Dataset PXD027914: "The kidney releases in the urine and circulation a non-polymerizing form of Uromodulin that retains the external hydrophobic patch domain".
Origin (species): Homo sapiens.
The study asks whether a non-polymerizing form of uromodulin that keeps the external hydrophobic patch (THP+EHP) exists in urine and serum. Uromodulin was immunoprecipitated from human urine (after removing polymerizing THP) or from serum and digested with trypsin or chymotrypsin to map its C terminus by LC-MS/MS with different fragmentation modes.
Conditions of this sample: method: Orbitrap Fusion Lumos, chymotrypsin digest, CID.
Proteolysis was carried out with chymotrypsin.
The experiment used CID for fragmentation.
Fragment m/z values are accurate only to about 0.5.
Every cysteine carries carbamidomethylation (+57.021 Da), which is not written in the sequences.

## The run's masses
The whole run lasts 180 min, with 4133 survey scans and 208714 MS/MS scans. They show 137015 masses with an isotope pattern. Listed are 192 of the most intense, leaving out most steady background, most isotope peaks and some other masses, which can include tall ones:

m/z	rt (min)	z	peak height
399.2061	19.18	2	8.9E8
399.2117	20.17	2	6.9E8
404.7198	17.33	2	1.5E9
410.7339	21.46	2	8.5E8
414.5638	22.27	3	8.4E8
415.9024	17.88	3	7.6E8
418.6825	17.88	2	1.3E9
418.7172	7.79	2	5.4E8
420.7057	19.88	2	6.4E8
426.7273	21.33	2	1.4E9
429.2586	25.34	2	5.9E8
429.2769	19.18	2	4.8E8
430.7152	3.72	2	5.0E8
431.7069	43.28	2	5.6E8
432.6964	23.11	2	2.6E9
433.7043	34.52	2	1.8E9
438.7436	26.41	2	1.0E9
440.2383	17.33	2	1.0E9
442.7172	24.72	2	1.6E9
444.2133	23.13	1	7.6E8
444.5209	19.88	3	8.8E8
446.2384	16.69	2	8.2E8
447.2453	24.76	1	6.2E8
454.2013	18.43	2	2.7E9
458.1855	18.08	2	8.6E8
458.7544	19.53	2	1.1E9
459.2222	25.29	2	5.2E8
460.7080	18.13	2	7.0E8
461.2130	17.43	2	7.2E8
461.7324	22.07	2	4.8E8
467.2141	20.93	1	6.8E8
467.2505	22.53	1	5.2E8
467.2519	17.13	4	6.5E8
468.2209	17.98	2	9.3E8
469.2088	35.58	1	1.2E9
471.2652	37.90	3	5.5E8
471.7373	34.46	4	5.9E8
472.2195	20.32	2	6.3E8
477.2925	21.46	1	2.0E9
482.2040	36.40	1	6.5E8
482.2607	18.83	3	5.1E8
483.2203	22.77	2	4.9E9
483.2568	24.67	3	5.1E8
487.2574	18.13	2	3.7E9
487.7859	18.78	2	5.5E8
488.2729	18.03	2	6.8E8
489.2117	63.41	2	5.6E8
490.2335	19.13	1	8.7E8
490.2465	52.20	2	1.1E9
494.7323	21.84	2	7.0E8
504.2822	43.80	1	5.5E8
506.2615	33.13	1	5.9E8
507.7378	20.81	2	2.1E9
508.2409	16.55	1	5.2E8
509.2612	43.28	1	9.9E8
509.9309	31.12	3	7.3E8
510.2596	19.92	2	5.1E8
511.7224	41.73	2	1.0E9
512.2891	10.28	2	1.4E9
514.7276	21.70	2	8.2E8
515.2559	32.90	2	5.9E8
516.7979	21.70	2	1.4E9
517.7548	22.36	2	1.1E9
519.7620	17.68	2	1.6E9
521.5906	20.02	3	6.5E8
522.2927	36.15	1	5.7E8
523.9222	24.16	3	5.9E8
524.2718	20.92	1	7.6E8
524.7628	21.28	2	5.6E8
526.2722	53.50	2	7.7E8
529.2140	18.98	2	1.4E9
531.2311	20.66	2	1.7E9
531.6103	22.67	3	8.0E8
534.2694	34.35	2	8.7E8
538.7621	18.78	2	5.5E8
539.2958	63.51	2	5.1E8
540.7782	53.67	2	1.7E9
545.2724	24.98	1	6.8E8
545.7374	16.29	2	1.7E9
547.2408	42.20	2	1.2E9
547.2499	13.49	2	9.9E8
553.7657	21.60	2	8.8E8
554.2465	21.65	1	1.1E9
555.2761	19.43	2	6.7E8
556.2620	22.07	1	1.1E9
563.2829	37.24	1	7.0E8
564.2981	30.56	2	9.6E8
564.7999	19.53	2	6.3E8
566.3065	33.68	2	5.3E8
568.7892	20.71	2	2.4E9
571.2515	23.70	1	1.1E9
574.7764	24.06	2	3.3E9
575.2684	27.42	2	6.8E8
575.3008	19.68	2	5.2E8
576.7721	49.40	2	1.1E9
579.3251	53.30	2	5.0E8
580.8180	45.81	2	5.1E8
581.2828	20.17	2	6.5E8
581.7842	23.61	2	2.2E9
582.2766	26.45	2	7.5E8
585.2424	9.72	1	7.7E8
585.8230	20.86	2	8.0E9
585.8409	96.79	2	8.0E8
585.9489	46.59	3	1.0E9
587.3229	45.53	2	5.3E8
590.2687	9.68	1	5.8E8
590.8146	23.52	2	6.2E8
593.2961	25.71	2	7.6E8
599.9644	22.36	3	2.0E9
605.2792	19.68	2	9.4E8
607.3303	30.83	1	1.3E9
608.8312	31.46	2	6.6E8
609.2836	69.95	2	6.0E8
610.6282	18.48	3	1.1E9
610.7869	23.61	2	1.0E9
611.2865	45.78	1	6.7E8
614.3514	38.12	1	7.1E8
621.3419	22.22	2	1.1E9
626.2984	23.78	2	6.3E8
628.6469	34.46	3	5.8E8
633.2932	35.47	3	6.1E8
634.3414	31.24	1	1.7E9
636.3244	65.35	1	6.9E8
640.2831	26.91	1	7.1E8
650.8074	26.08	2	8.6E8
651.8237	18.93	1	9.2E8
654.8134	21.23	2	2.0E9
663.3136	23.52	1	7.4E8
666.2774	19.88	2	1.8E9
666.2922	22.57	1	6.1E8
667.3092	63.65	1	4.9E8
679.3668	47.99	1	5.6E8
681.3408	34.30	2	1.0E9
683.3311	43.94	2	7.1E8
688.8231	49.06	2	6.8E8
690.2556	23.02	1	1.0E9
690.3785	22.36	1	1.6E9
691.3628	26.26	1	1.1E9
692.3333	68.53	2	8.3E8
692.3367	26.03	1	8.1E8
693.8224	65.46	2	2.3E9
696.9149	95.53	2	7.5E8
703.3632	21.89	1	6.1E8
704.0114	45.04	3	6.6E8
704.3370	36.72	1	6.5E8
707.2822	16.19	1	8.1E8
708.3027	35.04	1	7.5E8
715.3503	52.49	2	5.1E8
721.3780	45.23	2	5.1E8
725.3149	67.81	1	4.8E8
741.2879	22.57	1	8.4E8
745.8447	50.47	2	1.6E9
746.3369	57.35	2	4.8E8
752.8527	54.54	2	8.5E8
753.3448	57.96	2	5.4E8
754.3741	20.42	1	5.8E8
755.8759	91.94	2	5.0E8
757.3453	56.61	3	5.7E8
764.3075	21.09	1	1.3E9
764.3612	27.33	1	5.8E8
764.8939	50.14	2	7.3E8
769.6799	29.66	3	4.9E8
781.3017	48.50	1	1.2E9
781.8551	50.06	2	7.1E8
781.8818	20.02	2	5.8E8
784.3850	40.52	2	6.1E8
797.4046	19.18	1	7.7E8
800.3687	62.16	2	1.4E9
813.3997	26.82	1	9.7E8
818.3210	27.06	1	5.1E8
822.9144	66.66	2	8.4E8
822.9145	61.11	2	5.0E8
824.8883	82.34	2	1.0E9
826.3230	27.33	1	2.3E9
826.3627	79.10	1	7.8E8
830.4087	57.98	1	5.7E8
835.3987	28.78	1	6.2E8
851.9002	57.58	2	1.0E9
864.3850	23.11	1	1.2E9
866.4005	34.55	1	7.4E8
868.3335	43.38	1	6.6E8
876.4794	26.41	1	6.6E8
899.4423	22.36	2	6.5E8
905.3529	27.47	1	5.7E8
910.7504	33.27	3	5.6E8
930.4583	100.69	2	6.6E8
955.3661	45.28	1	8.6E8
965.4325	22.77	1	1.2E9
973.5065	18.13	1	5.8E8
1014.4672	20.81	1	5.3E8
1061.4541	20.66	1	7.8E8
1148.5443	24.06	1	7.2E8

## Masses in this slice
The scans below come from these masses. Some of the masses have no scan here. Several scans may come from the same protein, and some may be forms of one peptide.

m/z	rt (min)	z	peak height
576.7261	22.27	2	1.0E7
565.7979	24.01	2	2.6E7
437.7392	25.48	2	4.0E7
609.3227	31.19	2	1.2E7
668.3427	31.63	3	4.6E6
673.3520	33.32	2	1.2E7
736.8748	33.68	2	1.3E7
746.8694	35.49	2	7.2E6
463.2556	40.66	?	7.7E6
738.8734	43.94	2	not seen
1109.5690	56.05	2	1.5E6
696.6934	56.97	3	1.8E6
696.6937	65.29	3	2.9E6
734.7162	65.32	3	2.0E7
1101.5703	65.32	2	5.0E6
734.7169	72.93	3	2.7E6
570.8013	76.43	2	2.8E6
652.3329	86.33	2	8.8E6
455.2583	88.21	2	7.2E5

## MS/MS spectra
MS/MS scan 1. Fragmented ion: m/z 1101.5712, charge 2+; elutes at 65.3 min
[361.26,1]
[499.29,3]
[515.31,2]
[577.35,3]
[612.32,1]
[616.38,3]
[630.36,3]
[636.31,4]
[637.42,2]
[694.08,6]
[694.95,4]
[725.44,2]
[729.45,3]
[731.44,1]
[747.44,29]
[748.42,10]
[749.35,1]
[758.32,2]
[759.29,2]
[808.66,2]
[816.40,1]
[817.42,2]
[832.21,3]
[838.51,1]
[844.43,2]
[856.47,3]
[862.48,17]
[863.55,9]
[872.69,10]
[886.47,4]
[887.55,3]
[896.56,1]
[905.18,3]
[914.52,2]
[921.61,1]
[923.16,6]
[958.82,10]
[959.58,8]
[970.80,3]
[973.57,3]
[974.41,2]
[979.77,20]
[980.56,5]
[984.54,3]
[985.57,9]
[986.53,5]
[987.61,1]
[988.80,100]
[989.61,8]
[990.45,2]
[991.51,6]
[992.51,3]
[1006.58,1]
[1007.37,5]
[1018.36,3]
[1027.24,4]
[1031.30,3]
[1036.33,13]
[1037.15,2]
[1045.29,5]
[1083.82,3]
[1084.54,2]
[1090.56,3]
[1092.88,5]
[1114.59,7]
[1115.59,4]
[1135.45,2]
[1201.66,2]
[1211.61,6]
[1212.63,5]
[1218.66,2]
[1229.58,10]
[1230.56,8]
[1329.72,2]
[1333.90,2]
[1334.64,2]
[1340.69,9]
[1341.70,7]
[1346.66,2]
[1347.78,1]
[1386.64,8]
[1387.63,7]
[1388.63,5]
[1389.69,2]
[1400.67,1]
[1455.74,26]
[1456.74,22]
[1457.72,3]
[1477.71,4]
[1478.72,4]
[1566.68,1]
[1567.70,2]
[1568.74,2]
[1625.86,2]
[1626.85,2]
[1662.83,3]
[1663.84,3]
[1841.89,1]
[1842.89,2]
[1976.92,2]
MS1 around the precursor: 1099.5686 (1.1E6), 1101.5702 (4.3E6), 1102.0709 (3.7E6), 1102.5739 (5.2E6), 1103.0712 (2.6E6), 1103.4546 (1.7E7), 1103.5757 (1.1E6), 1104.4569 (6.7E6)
First choice: ILPSEGKMQQVEN(+0.98)GLSEKTL
How sure: confident
Protein: Plasma serine protease inhibitor (SERPINA5, P05154)
Fragment annotation: 361.26 is y_3, 577.35 is y_5, 747.44 is y_7, 862.48 is y_8, 991.51 is y_9, 1090.56 is y_10, 1218.66 is y_11, 1346.66 is y_12, 1477.71 is y_13, 1662.83 is y_15, 988.80 is y_18++, 725.44 is b_7, 856.47 is b_8, 984.54 is b_9, 1211.61 is b_11, 1340.69 is b_12, 1455.74 is b_13, 1625.86 is b_15, 1841.89 is b_17, 985.57 is b_18++, 729.45 is y_7-H2O, 844.43 is y_8-H2O, 973.57 is y_9-H2O, 1201.66 is y_11-NH3, 1329.72 is y_12-NH3, 979.77 is y_18-H2O++, 838.51 is b_8-H2O, 1036.33 is b_19++ or y_19-H2O++, 748.42 is y_7 isotope, 863.55 is y_8 isotope, 992.51 is y_9 isotope, 1212.63 is b_11 isotope, 1341.70 is b_12 isotope, 1347.78 is y_12 isotope, 1456.74 is b_13 isotope, 1478.72 is y_13 isotope, 1626.85 is b_15 isotope, 1663.84 is y_15 isotope, 1842.89 is b_17 isotope

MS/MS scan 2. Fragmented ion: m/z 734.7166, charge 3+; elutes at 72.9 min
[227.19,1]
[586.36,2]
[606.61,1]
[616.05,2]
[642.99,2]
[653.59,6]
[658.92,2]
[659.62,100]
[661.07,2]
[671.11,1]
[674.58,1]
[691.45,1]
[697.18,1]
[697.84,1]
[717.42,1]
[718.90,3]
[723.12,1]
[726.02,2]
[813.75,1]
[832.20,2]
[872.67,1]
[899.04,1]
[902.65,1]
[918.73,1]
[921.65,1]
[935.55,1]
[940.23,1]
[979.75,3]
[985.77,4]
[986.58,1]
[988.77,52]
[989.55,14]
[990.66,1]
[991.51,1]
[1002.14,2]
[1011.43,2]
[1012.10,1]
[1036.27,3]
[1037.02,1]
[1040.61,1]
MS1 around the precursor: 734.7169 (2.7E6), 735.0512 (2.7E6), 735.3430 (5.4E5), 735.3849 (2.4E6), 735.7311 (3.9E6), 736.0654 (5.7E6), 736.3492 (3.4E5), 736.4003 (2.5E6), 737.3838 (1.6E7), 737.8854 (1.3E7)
First choice: ILPSEGKMQQVEN(+0.98)GLSEKTL
How sure: fairly confident
Protein: Plasma serine protease inhibitor (SERPINA5, P05154)
Fragment annotation: 988.77 is y_18++, 659.62 is y_18+++, 985.77 is b_18++, 979.75 is y_18-H2O++

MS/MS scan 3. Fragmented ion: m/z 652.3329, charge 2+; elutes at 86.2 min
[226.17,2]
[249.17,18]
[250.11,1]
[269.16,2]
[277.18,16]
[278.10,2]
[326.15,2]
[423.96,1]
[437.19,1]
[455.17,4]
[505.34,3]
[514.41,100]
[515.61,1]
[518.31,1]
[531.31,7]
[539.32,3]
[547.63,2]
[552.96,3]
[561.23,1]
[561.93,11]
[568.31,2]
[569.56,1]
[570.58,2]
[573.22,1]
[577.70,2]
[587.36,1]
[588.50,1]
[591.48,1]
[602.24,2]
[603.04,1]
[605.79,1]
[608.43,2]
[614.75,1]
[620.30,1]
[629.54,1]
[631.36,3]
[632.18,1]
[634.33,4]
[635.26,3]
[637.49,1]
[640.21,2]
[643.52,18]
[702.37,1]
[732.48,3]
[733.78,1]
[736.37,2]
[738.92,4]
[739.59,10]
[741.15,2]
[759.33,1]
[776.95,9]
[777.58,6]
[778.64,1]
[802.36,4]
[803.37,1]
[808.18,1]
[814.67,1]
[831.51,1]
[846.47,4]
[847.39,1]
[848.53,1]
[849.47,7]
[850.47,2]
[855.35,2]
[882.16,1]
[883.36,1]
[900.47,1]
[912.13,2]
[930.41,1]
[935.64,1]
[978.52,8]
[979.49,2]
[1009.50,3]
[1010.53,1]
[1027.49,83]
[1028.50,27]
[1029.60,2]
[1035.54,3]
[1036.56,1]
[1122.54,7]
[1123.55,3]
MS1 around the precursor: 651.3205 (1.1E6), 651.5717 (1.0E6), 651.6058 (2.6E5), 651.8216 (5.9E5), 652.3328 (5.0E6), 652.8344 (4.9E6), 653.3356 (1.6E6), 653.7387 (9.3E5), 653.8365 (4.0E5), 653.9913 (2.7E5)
First choice: YLPKFSIEGSY
How sure: confident
Protein: Plasma serine protease inhibitor (SERPINA5, P05154)
Fragment annotation: 455.17 is y_4, 568.31 is y_5, 802.36 is y_7, 1027.49 is y_9, 514.41 is y_9++, 277.18 is b_2, 736.37 is b_6, 849.47 is b_7, 978.52 is b_8, 1035.54 is b_9, 1009.50 is y_9-H2O, 505.34 is y_9-H2O++, 631.36 is b_5-H2O, 249.17 is a_2, 561.93 is b_10++ or y_10-H2O++, 643.52 is p-H2O++, 632.18 is b_5-H2O isotope, 803.37 is y_7 isotope, 850.47 is b_7 isotope, 979.49 is b_8 isotope, 1028.50 is y_9 isotope, 1036.56 is b_9 isotope

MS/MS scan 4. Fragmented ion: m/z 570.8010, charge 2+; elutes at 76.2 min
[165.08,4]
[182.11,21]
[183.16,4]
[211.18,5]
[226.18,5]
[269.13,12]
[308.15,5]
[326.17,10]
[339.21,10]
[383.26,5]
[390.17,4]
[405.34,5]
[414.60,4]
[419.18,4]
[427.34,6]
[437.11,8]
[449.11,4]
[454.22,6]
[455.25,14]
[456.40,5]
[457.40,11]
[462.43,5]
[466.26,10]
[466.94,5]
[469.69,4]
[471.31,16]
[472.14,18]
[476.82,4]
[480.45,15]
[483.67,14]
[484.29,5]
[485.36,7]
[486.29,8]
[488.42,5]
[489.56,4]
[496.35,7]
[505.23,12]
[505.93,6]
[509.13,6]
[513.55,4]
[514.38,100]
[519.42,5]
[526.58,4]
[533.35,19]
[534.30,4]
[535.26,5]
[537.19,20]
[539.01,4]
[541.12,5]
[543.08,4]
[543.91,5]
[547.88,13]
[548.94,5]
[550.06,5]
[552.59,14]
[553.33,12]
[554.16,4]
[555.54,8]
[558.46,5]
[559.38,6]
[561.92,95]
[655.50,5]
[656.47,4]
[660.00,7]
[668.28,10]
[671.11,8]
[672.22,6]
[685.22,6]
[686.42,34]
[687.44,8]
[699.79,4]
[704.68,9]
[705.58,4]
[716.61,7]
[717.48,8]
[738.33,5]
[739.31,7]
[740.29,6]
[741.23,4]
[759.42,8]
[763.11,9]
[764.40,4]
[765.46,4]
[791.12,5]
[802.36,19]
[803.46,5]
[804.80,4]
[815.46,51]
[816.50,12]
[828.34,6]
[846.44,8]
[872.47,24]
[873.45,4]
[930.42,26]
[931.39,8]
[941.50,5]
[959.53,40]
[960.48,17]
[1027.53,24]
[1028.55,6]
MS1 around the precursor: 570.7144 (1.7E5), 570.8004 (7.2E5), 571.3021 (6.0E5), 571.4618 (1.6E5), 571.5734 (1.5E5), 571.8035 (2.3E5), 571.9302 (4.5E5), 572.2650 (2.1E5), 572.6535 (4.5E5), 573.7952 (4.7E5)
Relative to scan 3, the neutral mass is about 163.06 Da lighter. Recurring here: that scan's y_4, y_7, y_9 and y_9++. Moved by the same mass: that scan's b_7 to 686.42 (b_6 here), b_8 to 815.46 (b_7 here), b_9 to 872.47 (b_8 here).
First choice: LPKFSIEGSY
How sure: confident
Protein: Plasma serine protease inhibitor (SERPINA5, P05154)
Fragment annotation: 182.11 is y_1, 269.13 is y_2, 326.17 is y_3, 455.25 is y_4, 802.36 is y_7, 930.42 is y_8, 1027.53 is y_9, 514.38 is y_9++, 211.18 is b_2, 339.21 is b_3, 486.29 is b_4, 686.42 is b_6, 815.46 is b_7, 872.47 is b_8, 959.53 is b_9, 480.45 is b_9++, 308.15 is y_3-H2O, 941.50 is b_9-H2O, 561.92 is p-H2O++, 456.40 is y_4 isotope, 687.44 is b_6 isotope, 803.46 is y_7 isotope, 816.50 is b_7 isotope, 873.45 is b_8 isotope, 931.39 is y_8 isotope, 960.48 is b_9 isotope, 1028.55 is y_9 isotope

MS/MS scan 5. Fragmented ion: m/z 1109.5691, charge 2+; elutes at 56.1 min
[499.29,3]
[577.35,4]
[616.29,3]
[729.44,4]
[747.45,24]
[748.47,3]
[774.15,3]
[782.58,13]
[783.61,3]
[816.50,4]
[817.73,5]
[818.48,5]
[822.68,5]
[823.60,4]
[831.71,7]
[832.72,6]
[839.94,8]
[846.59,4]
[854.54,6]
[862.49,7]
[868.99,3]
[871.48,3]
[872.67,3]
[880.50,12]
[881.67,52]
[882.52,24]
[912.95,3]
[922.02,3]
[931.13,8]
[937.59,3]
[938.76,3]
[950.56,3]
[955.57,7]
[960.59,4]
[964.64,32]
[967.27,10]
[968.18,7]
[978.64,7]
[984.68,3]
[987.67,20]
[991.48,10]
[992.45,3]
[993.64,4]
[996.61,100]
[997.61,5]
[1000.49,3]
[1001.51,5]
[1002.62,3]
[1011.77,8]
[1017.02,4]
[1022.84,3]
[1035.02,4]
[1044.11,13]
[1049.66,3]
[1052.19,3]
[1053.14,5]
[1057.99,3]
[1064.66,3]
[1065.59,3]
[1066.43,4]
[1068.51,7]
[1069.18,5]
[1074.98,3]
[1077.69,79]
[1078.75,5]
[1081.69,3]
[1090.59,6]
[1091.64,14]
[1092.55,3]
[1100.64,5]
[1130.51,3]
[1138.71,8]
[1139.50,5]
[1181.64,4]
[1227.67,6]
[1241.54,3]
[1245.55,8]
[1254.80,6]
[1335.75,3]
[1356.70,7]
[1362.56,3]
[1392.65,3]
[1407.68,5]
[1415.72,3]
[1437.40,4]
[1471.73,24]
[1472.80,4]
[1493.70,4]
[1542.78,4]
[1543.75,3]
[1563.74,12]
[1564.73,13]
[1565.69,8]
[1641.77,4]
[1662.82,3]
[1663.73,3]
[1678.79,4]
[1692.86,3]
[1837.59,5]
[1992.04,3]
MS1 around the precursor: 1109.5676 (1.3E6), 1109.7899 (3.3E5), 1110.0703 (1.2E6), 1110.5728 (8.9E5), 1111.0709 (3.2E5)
Relative to scan 1, this peptide measures about 16.00 Da heavier. The peaks in common include that scan's y_5, y_7, y_8, y_9 and y_10. Moved by the same mass: scan 1's b_9 to 1000.49, b_11 to 1227.67, b_12 to 1356.70, b_13 to 1471.73, b_15 to 1641.77.
First choice: ILPSEGKM(+15.99)QQVEN(+0.98)GLSEKTL
How sure: confident
Protein: Plasma serine protease inhibitor (SERPINA5, P05154)
Fragment annotation: 577.35 is y_5, 747.45 is y_7, 862.49 is y_8, 991.48 is y_9, 1090.59 is y_10, 1493.70 is y_13, 1678.79 is y_15, 1992.04 is y_18, 996.61 is y_18++, 1000.49 is b_9, 1227.67 is b_11, 1356.70 is b_12, 1471.73 is b_13, 1641.77 is b_15, 729.44 is y_7-H2O, 987.67 is y_18-H2O++, 854.54 is b_8-H2O, 1044.11 is b_19++ or y_19-H2O++, 748.47 is y_7 isotope, 992.45 is y_9 isotope, 1472.80 is b_13 isotope

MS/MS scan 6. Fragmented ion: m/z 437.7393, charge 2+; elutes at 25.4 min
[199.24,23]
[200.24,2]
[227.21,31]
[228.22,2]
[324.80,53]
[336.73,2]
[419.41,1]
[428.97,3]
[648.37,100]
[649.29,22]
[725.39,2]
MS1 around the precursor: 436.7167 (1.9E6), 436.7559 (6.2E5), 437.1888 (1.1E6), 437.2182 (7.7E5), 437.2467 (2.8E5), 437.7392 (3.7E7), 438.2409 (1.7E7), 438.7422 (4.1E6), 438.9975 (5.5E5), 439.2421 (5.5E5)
First choice: ILPSEGKM
How sure: leaning
Protein: Plasma serine protease inhibitor (SERPINA5, P05154), if the peptide is right
Fragment annotation: 648.37 is y_6, 324.80 is y_6++, 227.21 is b_2, 725.39 is b_7, 199.24 is a_2, 428.97 is p-H2O++, 649.29 is y_6 isotope

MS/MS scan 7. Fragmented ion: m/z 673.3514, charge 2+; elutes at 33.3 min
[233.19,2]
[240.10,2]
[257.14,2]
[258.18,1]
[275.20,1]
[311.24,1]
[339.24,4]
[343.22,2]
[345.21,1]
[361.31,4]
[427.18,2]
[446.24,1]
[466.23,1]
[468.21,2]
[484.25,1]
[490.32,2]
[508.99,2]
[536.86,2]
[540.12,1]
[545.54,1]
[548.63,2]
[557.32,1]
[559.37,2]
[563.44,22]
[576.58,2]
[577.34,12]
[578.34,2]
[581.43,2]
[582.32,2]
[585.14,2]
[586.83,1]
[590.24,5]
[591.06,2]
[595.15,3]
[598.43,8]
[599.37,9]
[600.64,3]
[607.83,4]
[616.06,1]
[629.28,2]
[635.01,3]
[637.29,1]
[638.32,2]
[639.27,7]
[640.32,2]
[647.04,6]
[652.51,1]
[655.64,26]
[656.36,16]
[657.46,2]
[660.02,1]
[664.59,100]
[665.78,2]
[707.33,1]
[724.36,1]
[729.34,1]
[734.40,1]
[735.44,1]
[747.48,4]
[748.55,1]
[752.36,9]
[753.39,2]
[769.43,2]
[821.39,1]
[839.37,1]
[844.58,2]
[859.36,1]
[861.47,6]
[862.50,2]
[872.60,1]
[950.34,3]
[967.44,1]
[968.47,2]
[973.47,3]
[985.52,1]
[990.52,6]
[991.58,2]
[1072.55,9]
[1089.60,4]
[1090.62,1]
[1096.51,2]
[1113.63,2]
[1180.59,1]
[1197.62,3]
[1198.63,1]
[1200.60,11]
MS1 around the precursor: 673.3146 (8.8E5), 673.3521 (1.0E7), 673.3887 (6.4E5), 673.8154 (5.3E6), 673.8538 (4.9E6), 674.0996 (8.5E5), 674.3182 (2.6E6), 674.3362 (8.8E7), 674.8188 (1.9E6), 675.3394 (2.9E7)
Against scan 1, the neutral mass is about 856.44 Da lighter. Recurring here: that scan's y_3, y_5 and y_7. Moved by the same mass: that scan's b_13 to 599.37 (b_5 here).
First choice: QQVENGLSEKTL
How sure: confident
Protein: Plasma serine protease inhibitor (SERPINA5, P05154)
Fragment annotation: 233.19 is y_2, 361.31 is y_3, 577.34 is y_5, 747.48 is y_7, 861.47 is y_8, 990.52 is y_9, 1089.60 is y_10, 599.37 is b_5, 656.36 is b_6, 607.83 is b_11++, 973.47 is y_9-NH3, 1072.55 is y_10-NH3, 1200.60 is y_11-NH3, 339.24 is b_3-NH3, 468.21 is b_4-NH3, 581.43 is b_5-H2O, 639.27 is b_6-NH3, 752.36 is b_7-NH3, 1197.62 is b_11-NH3, 664.59 is p-H2O++, 578.34 is y_5 isotope, 640.32 is b_6-NH3 isotope, 657.46 is b_6 isotope, 748.55 is y_7 isotope, 753.39 is b_7-NH3 isotope, 862.50 is y_8 isotope, 991.58 is y_9 isotope, 1090.62 is y_10 isotope, 1198.63 is b_11-NH3 isotope

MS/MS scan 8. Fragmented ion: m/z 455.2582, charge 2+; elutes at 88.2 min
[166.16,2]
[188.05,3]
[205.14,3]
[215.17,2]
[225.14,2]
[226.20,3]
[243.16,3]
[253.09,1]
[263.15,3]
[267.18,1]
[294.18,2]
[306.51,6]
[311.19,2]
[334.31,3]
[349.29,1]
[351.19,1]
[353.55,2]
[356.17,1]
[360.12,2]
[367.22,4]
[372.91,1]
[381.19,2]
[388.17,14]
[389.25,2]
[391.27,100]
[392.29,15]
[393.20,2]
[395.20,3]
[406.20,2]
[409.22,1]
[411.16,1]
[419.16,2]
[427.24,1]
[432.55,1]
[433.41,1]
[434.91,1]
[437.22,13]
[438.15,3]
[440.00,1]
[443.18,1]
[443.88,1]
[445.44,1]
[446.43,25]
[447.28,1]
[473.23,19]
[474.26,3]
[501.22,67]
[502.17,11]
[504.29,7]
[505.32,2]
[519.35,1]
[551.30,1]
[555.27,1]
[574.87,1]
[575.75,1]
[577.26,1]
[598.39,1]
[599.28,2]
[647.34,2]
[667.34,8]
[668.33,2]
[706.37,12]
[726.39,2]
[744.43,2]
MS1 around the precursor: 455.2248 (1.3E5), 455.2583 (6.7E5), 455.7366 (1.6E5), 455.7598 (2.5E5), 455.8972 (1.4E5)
First choice: ELYLPKF
How sure: confident
Protein: Plasma serine protease inhibitor (SERPINA5, P05154) (or a close relative)
Fragment annotation: 166.16 is y_1, 391.27 is y_3, 504.29 is y_4, 667.34 is y_5, 334.31 is y_5++, 243.16 is b_2, 388.17 is b_3-H2O, 501.22 is b_4-H2O, 726.39 is b_6-H2O, 215.17 is a_2, 446.43 is p-H2O++, 389.25 is b_3-H2O isotope, 392.29 is y_3 isotope, 502.17 is b_4-H2O isotope, 505.32 is y_4 isotope, 668.33 is y_5 isotope

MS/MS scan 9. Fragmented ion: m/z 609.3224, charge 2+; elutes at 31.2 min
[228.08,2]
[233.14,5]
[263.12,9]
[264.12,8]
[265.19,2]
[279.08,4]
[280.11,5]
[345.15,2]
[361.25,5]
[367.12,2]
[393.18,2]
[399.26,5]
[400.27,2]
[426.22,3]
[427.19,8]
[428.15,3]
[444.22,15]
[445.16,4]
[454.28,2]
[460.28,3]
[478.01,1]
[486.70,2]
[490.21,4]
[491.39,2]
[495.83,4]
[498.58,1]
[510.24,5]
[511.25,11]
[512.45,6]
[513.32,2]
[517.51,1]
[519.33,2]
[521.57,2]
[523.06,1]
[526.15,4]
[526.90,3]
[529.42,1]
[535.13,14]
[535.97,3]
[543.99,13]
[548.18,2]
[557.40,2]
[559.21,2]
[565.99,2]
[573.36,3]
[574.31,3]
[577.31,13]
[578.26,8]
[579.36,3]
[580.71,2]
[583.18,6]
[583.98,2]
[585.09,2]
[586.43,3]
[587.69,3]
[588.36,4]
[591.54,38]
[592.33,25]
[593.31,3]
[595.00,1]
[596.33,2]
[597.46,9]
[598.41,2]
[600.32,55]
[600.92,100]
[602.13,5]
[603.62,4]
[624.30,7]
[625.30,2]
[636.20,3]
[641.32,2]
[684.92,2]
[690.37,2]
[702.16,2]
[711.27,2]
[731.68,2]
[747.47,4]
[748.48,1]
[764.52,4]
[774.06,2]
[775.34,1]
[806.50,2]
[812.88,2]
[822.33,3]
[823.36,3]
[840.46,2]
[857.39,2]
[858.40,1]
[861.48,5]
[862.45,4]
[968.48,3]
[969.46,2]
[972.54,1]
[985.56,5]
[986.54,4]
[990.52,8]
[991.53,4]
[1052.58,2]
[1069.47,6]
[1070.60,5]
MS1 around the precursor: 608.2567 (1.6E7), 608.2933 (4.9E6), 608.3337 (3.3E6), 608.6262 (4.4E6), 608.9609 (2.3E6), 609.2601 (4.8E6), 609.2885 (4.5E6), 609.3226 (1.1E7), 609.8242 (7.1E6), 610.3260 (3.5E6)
Against scan 7, this peptide measures about 128.06 Da lighter. Shared peaks include scan 7's y_2, y_3, y_5, y_7, y_8 and y_9. Shifted by that mass, divided by the ion's charge: that scan's b_11++ to 543.99 (b_10++ here).
First choice: QVENGLSEKTL
How sure: confident
Protein: Plasma serine protease inhibitor (SERPINA5, P05154)
Fragment annotation: 233.14 is y_2, 361.25 is y_3, 490.21 is y_4, 577.31 is y_5, 747.47 is y_7, 861.48 is y_8, 990.52 is y_9, 228.08 is b_2, 985.56 is b_9, 543.99 is b_10++, 510.24 is b_5-H2O, 511.25 is b_5-NH3, 624.30 is b_6-NH3, 711.27 is b_7-NH3, 840.46 is b_8-NH3, 968.48 is b_9-NH3, 1069.47 is b_10-NH3, 600.32 is p-H2O++, 491.39 is y_4 isotope, 625.30 is b_6-NH3 isotope, 748.48 is y_7 isotope, 969.46 is b_9-NH3 isotope, 991.53 is y_9 isotope

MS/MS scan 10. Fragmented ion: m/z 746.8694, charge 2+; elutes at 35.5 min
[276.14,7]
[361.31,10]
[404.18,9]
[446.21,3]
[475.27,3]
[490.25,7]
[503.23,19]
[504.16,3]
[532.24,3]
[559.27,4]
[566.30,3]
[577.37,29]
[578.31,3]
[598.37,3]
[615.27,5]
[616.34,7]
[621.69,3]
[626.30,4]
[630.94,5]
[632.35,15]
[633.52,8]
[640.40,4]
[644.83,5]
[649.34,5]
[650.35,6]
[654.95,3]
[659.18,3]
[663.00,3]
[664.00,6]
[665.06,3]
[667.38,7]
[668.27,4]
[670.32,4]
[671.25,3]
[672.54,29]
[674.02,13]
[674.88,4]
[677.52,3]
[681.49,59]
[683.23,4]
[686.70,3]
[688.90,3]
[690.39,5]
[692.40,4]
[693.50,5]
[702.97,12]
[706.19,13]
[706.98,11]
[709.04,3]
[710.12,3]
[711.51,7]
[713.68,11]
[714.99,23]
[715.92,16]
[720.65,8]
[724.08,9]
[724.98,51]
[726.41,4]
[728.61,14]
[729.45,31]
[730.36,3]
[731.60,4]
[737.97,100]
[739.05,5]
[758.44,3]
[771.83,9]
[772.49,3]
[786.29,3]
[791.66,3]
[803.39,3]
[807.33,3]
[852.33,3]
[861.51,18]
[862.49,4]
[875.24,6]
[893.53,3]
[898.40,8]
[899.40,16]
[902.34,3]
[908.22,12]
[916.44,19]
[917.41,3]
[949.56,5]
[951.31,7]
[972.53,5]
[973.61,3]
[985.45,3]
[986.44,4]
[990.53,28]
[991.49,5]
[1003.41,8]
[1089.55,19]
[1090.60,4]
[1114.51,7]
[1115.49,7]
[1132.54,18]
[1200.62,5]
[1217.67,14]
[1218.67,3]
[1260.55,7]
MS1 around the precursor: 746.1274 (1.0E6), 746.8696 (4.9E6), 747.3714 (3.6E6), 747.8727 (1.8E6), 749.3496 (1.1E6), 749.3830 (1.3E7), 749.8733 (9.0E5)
Against scan 7, the neutral mass is about 147.04 Da heavier. The peaks in common include scan 7's y_3, y_5, y_8, y_9 and y_10. Shifted by that mass, divided by the ion's charge: that scan's b_6 to 803.39 (b_7 here), b_11++ to 681.49 (b_12++ here).
First choice: M(+15.99)QQVENGLSEKTL
How sure: confident
Protein: Plasma serine protease inhibitor (SERPINA5, P05154)
Fragment annotation: 361.31 is y_3, 490.25 is y_4, 577.37 is y_5, 690.39 is y_6, 861.51 is y_8, 990.53 is y_9, 1089.55 is y_10, 1217.67 is y_11, 276.14 is b_2, 404.18 is b_3, 503.23 is b_4, 632.35 is b_5, 803.39 is b_7, 916.44 is b_8, 1003.41 is b_9, 1132.54 is b_10, 1260.55 is b_11, 681.49 is b_12++, 972.53 is y_9-H2O, 1200.62 is y_11-NH3, 615.27 is b_5-NH3, 786.29 is b_7-NH3, 898.40 is b_8-H2O, 899.40 is b_8-NH3, 985.45 is b_9-H2O, 986.44 is b_9-NH3, 1114.51 is b_10-H2O, 475.27 is a_4, 729.45 is y_7-H2O or b_6-NH3, 737.97 is p-H2O++, 504.16 is b_4 isotope, 578.31 is y_5 isotope, 633.52 is b_5 isotope, 862.49 is y_8 isotope, 917.41 is b_8 isotope, 991.49 is y_9 isotope, 1090.60 is y_10 isotope, 1218.67 is y_11 isotope

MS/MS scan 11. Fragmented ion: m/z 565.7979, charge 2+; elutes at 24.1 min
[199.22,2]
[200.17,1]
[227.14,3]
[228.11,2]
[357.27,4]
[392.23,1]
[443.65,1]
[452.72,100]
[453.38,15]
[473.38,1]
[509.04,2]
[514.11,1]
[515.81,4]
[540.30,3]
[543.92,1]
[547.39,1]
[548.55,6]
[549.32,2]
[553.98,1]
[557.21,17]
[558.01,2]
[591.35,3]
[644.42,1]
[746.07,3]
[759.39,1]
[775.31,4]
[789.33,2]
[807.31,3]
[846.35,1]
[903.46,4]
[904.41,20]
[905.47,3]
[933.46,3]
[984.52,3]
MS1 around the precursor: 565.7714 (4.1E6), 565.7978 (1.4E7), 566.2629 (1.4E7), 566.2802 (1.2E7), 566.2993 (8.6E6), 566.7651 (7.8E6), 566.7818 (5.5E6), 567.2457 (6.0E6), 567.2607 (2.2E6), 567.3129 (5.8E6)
Compared with scan 1, the neutral mass is about 1071.55 Da lighter. Shared peaks include scan 1's b_9. Shifted by that mass, divided by the ion's charge: that scan's y_15 to 591.35 (y_5 here), y_18++ to 452.72 (y_8++ here).
First choice: ILPSEGKMQQ
How sure: confident
Protein: Plasma serine protease inhibitor (SERPINA5, P05154)
Fragment annotation: 591.35 is y_5, 807.31 is y_7, 904.41 is y_8, 452.72 is y_8++, 227.14 is b_2, 540.30 is b_5, 984.52 is b_9, 789.33 is y_7-H2O, 199.22 is a_2, 905.47 is y_8 isotope

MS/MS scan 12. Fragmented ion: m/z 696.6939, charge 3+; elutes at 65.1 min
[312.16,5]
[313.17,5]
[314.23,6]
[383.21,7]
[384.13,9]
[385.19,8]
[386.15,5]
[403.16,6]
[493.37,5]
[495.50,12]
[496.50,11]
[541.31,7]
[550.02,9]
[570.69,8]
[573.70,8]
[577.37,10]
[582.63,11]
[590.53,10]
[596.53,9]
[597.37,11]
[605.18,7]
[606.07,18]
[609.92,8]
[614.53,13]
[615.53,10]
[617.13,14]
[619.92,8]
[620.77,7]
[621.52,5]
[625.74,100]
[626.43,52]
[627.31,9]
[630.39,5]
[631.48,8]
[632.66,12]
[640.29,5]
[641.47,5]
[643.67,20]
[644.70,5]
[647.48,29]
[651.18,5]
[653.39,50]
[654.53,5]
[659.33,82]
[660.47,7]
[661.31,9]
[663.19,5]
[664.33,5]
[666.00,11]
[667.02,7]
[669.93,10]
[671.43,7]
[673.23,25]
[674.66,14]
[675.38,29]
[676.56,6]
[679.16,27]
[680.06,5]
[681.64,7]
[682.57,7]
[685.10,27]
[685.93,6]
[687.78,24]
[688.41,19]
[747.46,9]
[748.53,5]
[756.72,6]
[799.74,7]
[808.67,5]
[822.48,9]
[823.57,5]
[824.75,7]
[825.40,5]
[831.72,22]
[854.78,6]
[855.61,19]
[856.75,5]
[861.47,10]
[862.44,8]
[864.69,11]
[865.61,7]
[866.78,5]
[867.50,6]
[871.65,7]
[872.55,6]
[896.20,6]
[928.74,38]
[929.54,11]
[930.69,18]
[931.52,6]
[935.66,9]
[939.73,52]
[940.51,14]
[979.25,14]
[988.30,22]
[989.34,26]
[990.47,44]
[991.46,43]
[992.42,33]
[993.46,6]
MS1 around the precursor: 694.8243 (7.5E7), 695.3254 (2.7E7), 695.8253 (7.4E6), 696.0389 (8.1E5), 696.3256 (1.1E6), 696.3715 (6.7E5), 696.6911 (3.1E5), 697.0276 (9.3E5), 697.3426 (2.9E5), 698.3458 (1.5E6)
Compared with scan 7, this peptide measures about 742.37 Da heavier. The peaks in common include that scan's y_5, y_7, y_8 and y_9.
First choice: LPSEGKMQQVENGLSEKTL
How sure: confident
Protein: Plasma serine protease inhibitor (SERPINA5, P05154)
Fragment annotation: 577.37 is y_5, 747.46 is y_7, 861.47 is y_8, 990.47 is y_9, 831.72 is y_15++, 939.73 is y_17++, 988.30 is y_18++, 659.33 is y_18+++, 550.02 is b_10++, 614.53 is b_11++, 864.69 is b_16++, 928.74 is b_17++, 673.23 is y_12++ or y_6-NH3, 979.25 is b_18++ or y_18-H2O++, 748.53 is y_7 isotope

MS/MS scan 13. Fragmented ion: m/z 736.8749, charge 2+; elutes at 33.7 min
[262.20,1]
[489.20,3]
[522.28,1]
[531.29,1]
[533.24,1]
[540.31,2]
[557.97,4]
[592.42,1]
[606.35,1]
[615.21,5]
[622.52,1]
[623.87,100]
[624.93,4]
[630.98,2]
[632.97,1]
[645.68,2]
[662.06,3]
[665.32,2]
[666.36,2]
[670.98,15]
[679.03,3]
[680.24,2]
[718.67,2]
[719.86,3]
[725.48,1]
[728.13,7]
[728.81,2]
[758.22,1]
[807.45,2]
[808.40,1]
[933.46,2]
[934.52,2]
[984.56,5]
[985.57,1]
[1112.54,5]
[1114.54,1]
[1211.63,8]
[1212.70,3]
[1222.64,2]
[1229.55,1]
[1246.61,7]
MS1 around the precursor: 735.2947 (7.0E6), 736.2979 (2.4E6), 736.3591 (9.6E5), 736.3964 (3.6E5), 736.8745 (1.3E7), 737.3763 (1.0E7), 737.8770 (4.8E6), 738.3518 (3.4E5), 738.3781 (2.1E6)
Compared with scan 11, the neutral mass is about 342.15 Da heavier. Shared peaks include that scan's b_5 and b_9. Shifted by that mass, divided by the ion's charge: that scan's y_8 to 1246.61 (y_11 here), y_8++ to 623.87 (y_11++ here).
First choice: ILPSEGKMQQVEN
How sure: confident
Protein: Plasma serine protease inhibitor (SERPINA5, P05154)
Fragment annotation: 489.20 is y_4, 1246.61 is y_11, 623.87 is y_11++, 540.31 is b_5, 984.56 is b_9, 1112.54 is b_10, 1211.63 is b_11, 670.98 is b_12++, 985.57 is b_9 isotope, 1212.70 is b_11 isotope

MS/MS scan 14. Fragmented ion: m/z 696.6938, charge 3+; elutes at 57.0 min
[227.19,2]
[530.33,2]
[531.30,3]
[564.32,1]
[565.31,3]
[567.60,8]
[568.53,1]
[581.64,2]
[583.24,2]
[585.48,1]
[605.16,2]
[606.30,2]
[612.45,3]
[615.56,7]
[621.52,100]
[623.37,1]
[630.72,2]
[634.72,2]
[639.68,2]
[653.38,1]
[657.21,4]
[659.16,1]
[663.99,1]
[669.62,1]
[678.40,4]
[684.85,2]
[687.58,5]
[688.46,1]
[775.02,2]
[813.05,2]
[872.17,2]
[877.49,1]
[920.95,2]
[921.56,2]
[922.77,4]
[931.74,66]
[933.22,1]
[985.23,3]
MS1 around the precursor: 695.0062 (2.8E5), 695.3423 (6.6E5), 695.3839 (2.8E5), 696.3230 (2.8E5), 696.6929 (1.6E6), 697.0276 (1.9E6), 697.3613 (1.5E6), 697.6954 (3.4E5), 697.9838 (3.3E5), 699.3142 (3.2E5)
First choice: ILPSEGKMQQVENGLSEKT
How sure: fairly confident
Protein: Plasma serine protease inhibitor (SERPINA5, P05154)
Fragment annotation: 775.02 is y_14++, 931.74 is y_17++, 621.52 is y_17+++, 813.05 is b_15++, 985.23 is b_18++, 657.21 is b_18+++

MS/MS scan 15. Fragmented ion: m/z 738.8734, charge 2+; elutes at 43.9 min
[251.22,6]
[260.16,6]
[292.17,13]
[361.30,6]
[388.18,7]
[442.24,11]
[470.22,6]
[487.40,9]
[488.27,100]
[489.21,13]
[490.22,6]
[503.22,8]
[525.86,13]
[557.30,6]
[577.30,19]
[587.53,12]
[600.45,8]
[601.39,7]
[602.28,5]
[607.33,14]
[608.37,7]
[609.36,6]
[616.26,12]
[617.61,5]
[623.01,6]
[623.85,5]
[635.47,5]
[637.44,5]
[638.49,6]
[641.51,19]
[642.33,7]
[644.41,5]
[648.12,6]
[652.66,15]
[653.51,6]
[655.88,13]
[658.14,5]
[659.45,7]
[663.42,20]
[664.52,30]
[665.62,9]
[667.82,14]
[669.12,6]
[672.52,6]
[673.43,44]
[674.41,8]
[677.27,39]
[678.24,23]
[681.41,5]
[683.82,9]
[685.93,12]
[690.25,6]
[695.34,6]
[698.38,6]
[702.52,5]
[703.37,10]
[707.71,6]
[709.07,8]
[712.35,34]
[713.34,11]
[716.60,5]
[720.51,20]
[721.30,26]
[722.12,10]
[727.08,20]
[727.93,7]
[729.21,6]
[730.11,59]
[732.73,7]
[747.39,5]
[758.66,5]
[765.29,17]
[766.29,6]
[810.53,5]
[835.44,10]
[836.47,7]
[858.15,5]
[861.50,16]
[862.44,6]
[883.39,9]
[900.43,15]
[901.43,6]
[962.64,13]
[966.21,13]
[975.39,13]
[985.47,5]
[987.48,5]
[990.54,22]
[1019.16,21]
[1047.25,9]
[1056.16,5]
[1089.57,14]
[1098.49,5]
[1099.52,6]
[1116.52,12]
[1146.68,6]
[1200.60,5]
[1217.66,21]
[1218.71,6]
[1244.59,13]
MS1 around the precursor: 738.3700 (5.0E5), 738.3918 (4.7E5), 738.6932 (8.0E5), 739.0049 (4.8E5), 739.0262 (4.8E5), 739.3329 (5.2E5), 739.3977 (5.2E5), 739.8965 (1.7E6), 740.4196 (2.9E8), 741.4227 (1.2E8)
Against scan 10, this peptide measures about 15.99 Da lighter. The peaks in common include that scan's y_3, y_5, y_8, y_9, y_10 and y_11. Moved by the same mass: scan 10's b_2 to 260.16, b_3 to 388.18, b_5 to 616.26, b_8 to 900.43, b_9 to 987.48.
First choice: MQQVENGLSEKTL
How sure: confident
Protein: Plasma serine protease inhibitor (SERPINA5, P05154)
Fragment annotation: 361.30 is y_3, 577.30 is y_5, 747.39 is y_7, 861.50 is y_8, 990.54 is y_9, 1089.57 is y_10, 1217.66 is y_11, 260.16 is b_2, 388.18 is b_3, 616.26 is b_5, 900.43 is b_8, 987.48 is b_9, 1116.52 is b_10, 1244.59 is b_11, 1200.60 is y_11-NH3, 470.22 is b_4-NH3, 712.35 is b_6-H2O, 883.39 is b_8-NH3, 1098.49 is b_10-H2O, 1099.52 is b_10-NH3, 664.52 is y_12-H2O++ or b_12-H2O++, 673.43 is y_12++ or b_12++, 730.11 is p-H2O++, 862.44 is y_8 isotope, 901.43 is b_8 isotope, 1218.71 is y_11 isotope

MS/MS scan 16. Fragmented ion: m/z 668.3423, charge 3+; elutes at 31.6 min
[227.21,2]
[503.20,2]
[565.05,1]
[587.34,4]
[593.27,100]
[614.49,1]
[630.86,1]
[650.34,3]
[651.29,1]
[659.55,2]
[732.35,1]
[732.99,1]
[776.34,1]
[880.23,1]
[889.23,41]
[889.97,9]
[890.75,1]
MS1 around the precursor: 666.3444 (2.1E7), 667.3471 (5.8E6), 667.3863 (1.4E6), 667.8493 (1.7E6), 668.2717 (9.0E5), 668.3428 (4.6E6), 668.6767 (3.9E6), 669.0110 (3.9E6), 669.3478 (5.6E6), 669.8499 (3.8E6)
First choice: ILPSEGKM(+15.99)QQVENGLSEK
How sure: tentative
Protein: Plasma serine protease inhibitor (SERPINA5, P05154), if the peptide is right
Fragment annotation: 889.23 is y_16++, 593.27 is y_16+++, 227.21 is b_2

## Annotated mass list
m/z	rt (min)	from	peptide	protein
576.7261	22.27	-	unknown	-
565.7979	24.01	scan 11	ILPSEGKMQQ	SERPINA5
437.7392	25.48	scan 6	ILPSEGKM (uncertain)	SERPINA5, if the peptide is right
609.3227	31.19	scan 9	QVENGLSEKTL	SERPINA5
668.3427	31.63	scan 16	ILPSEGKM(+15.99)QQVENGLSEK (uncertain)	SERPINA5, if the peptide is right
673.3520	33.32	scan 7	QQVENGLSEKTL	SERPINA5
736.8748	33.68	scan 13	ILPSEGKMQQVEN	SERPINA5
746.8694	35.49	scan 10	M(+15.99)QQVENGLSEKTL	SERPINA5
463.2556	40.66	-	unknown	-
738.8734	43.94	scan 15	MQQVENGLSEKTL	SERPINA5
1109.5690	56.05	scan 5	ILPSEGKM(+15.99)QQVEN(+0.98)GLSEKTL	SERPINA5
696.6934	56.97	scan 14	ILPSEGKMQQVENGLSEKT	SERPINA5
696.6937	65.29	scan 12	LPSEGKMQQVENGLSEKTL	SERPINA5
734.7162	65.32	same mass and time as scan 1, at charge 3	ILPSEGKMQQVEN(+0.98)GLSEKTL	SERPINA5
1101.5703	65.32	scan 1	ILPSEGKMQQVEN(+0.98)GLSEKTL	SERPINA5
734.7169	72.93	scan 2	ILPSEGKMQQVEN(+0.98)GLSEKTL	SERPINA5
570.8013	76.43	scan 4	LPKFSIEGSY	SERPINA5
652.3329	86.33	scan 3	YLPKFSIEGSY	SERPINA5
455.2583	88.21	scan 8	ELYLPKF	SERPINA5 (or a close relative)

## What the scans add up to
- Scans 1, 2, 3, 4, 5, 7, 8, 9, 10, 11, 12, 13, 14 and 15: 11 peptides of Plasma serine protease inhibitor (SERPINA5, P05154). These scans cover residues 268-287 and 300-312 of its 406 residues. 1 of the peptides could also come from a close relative. Scans 6 and 16 may belong here too.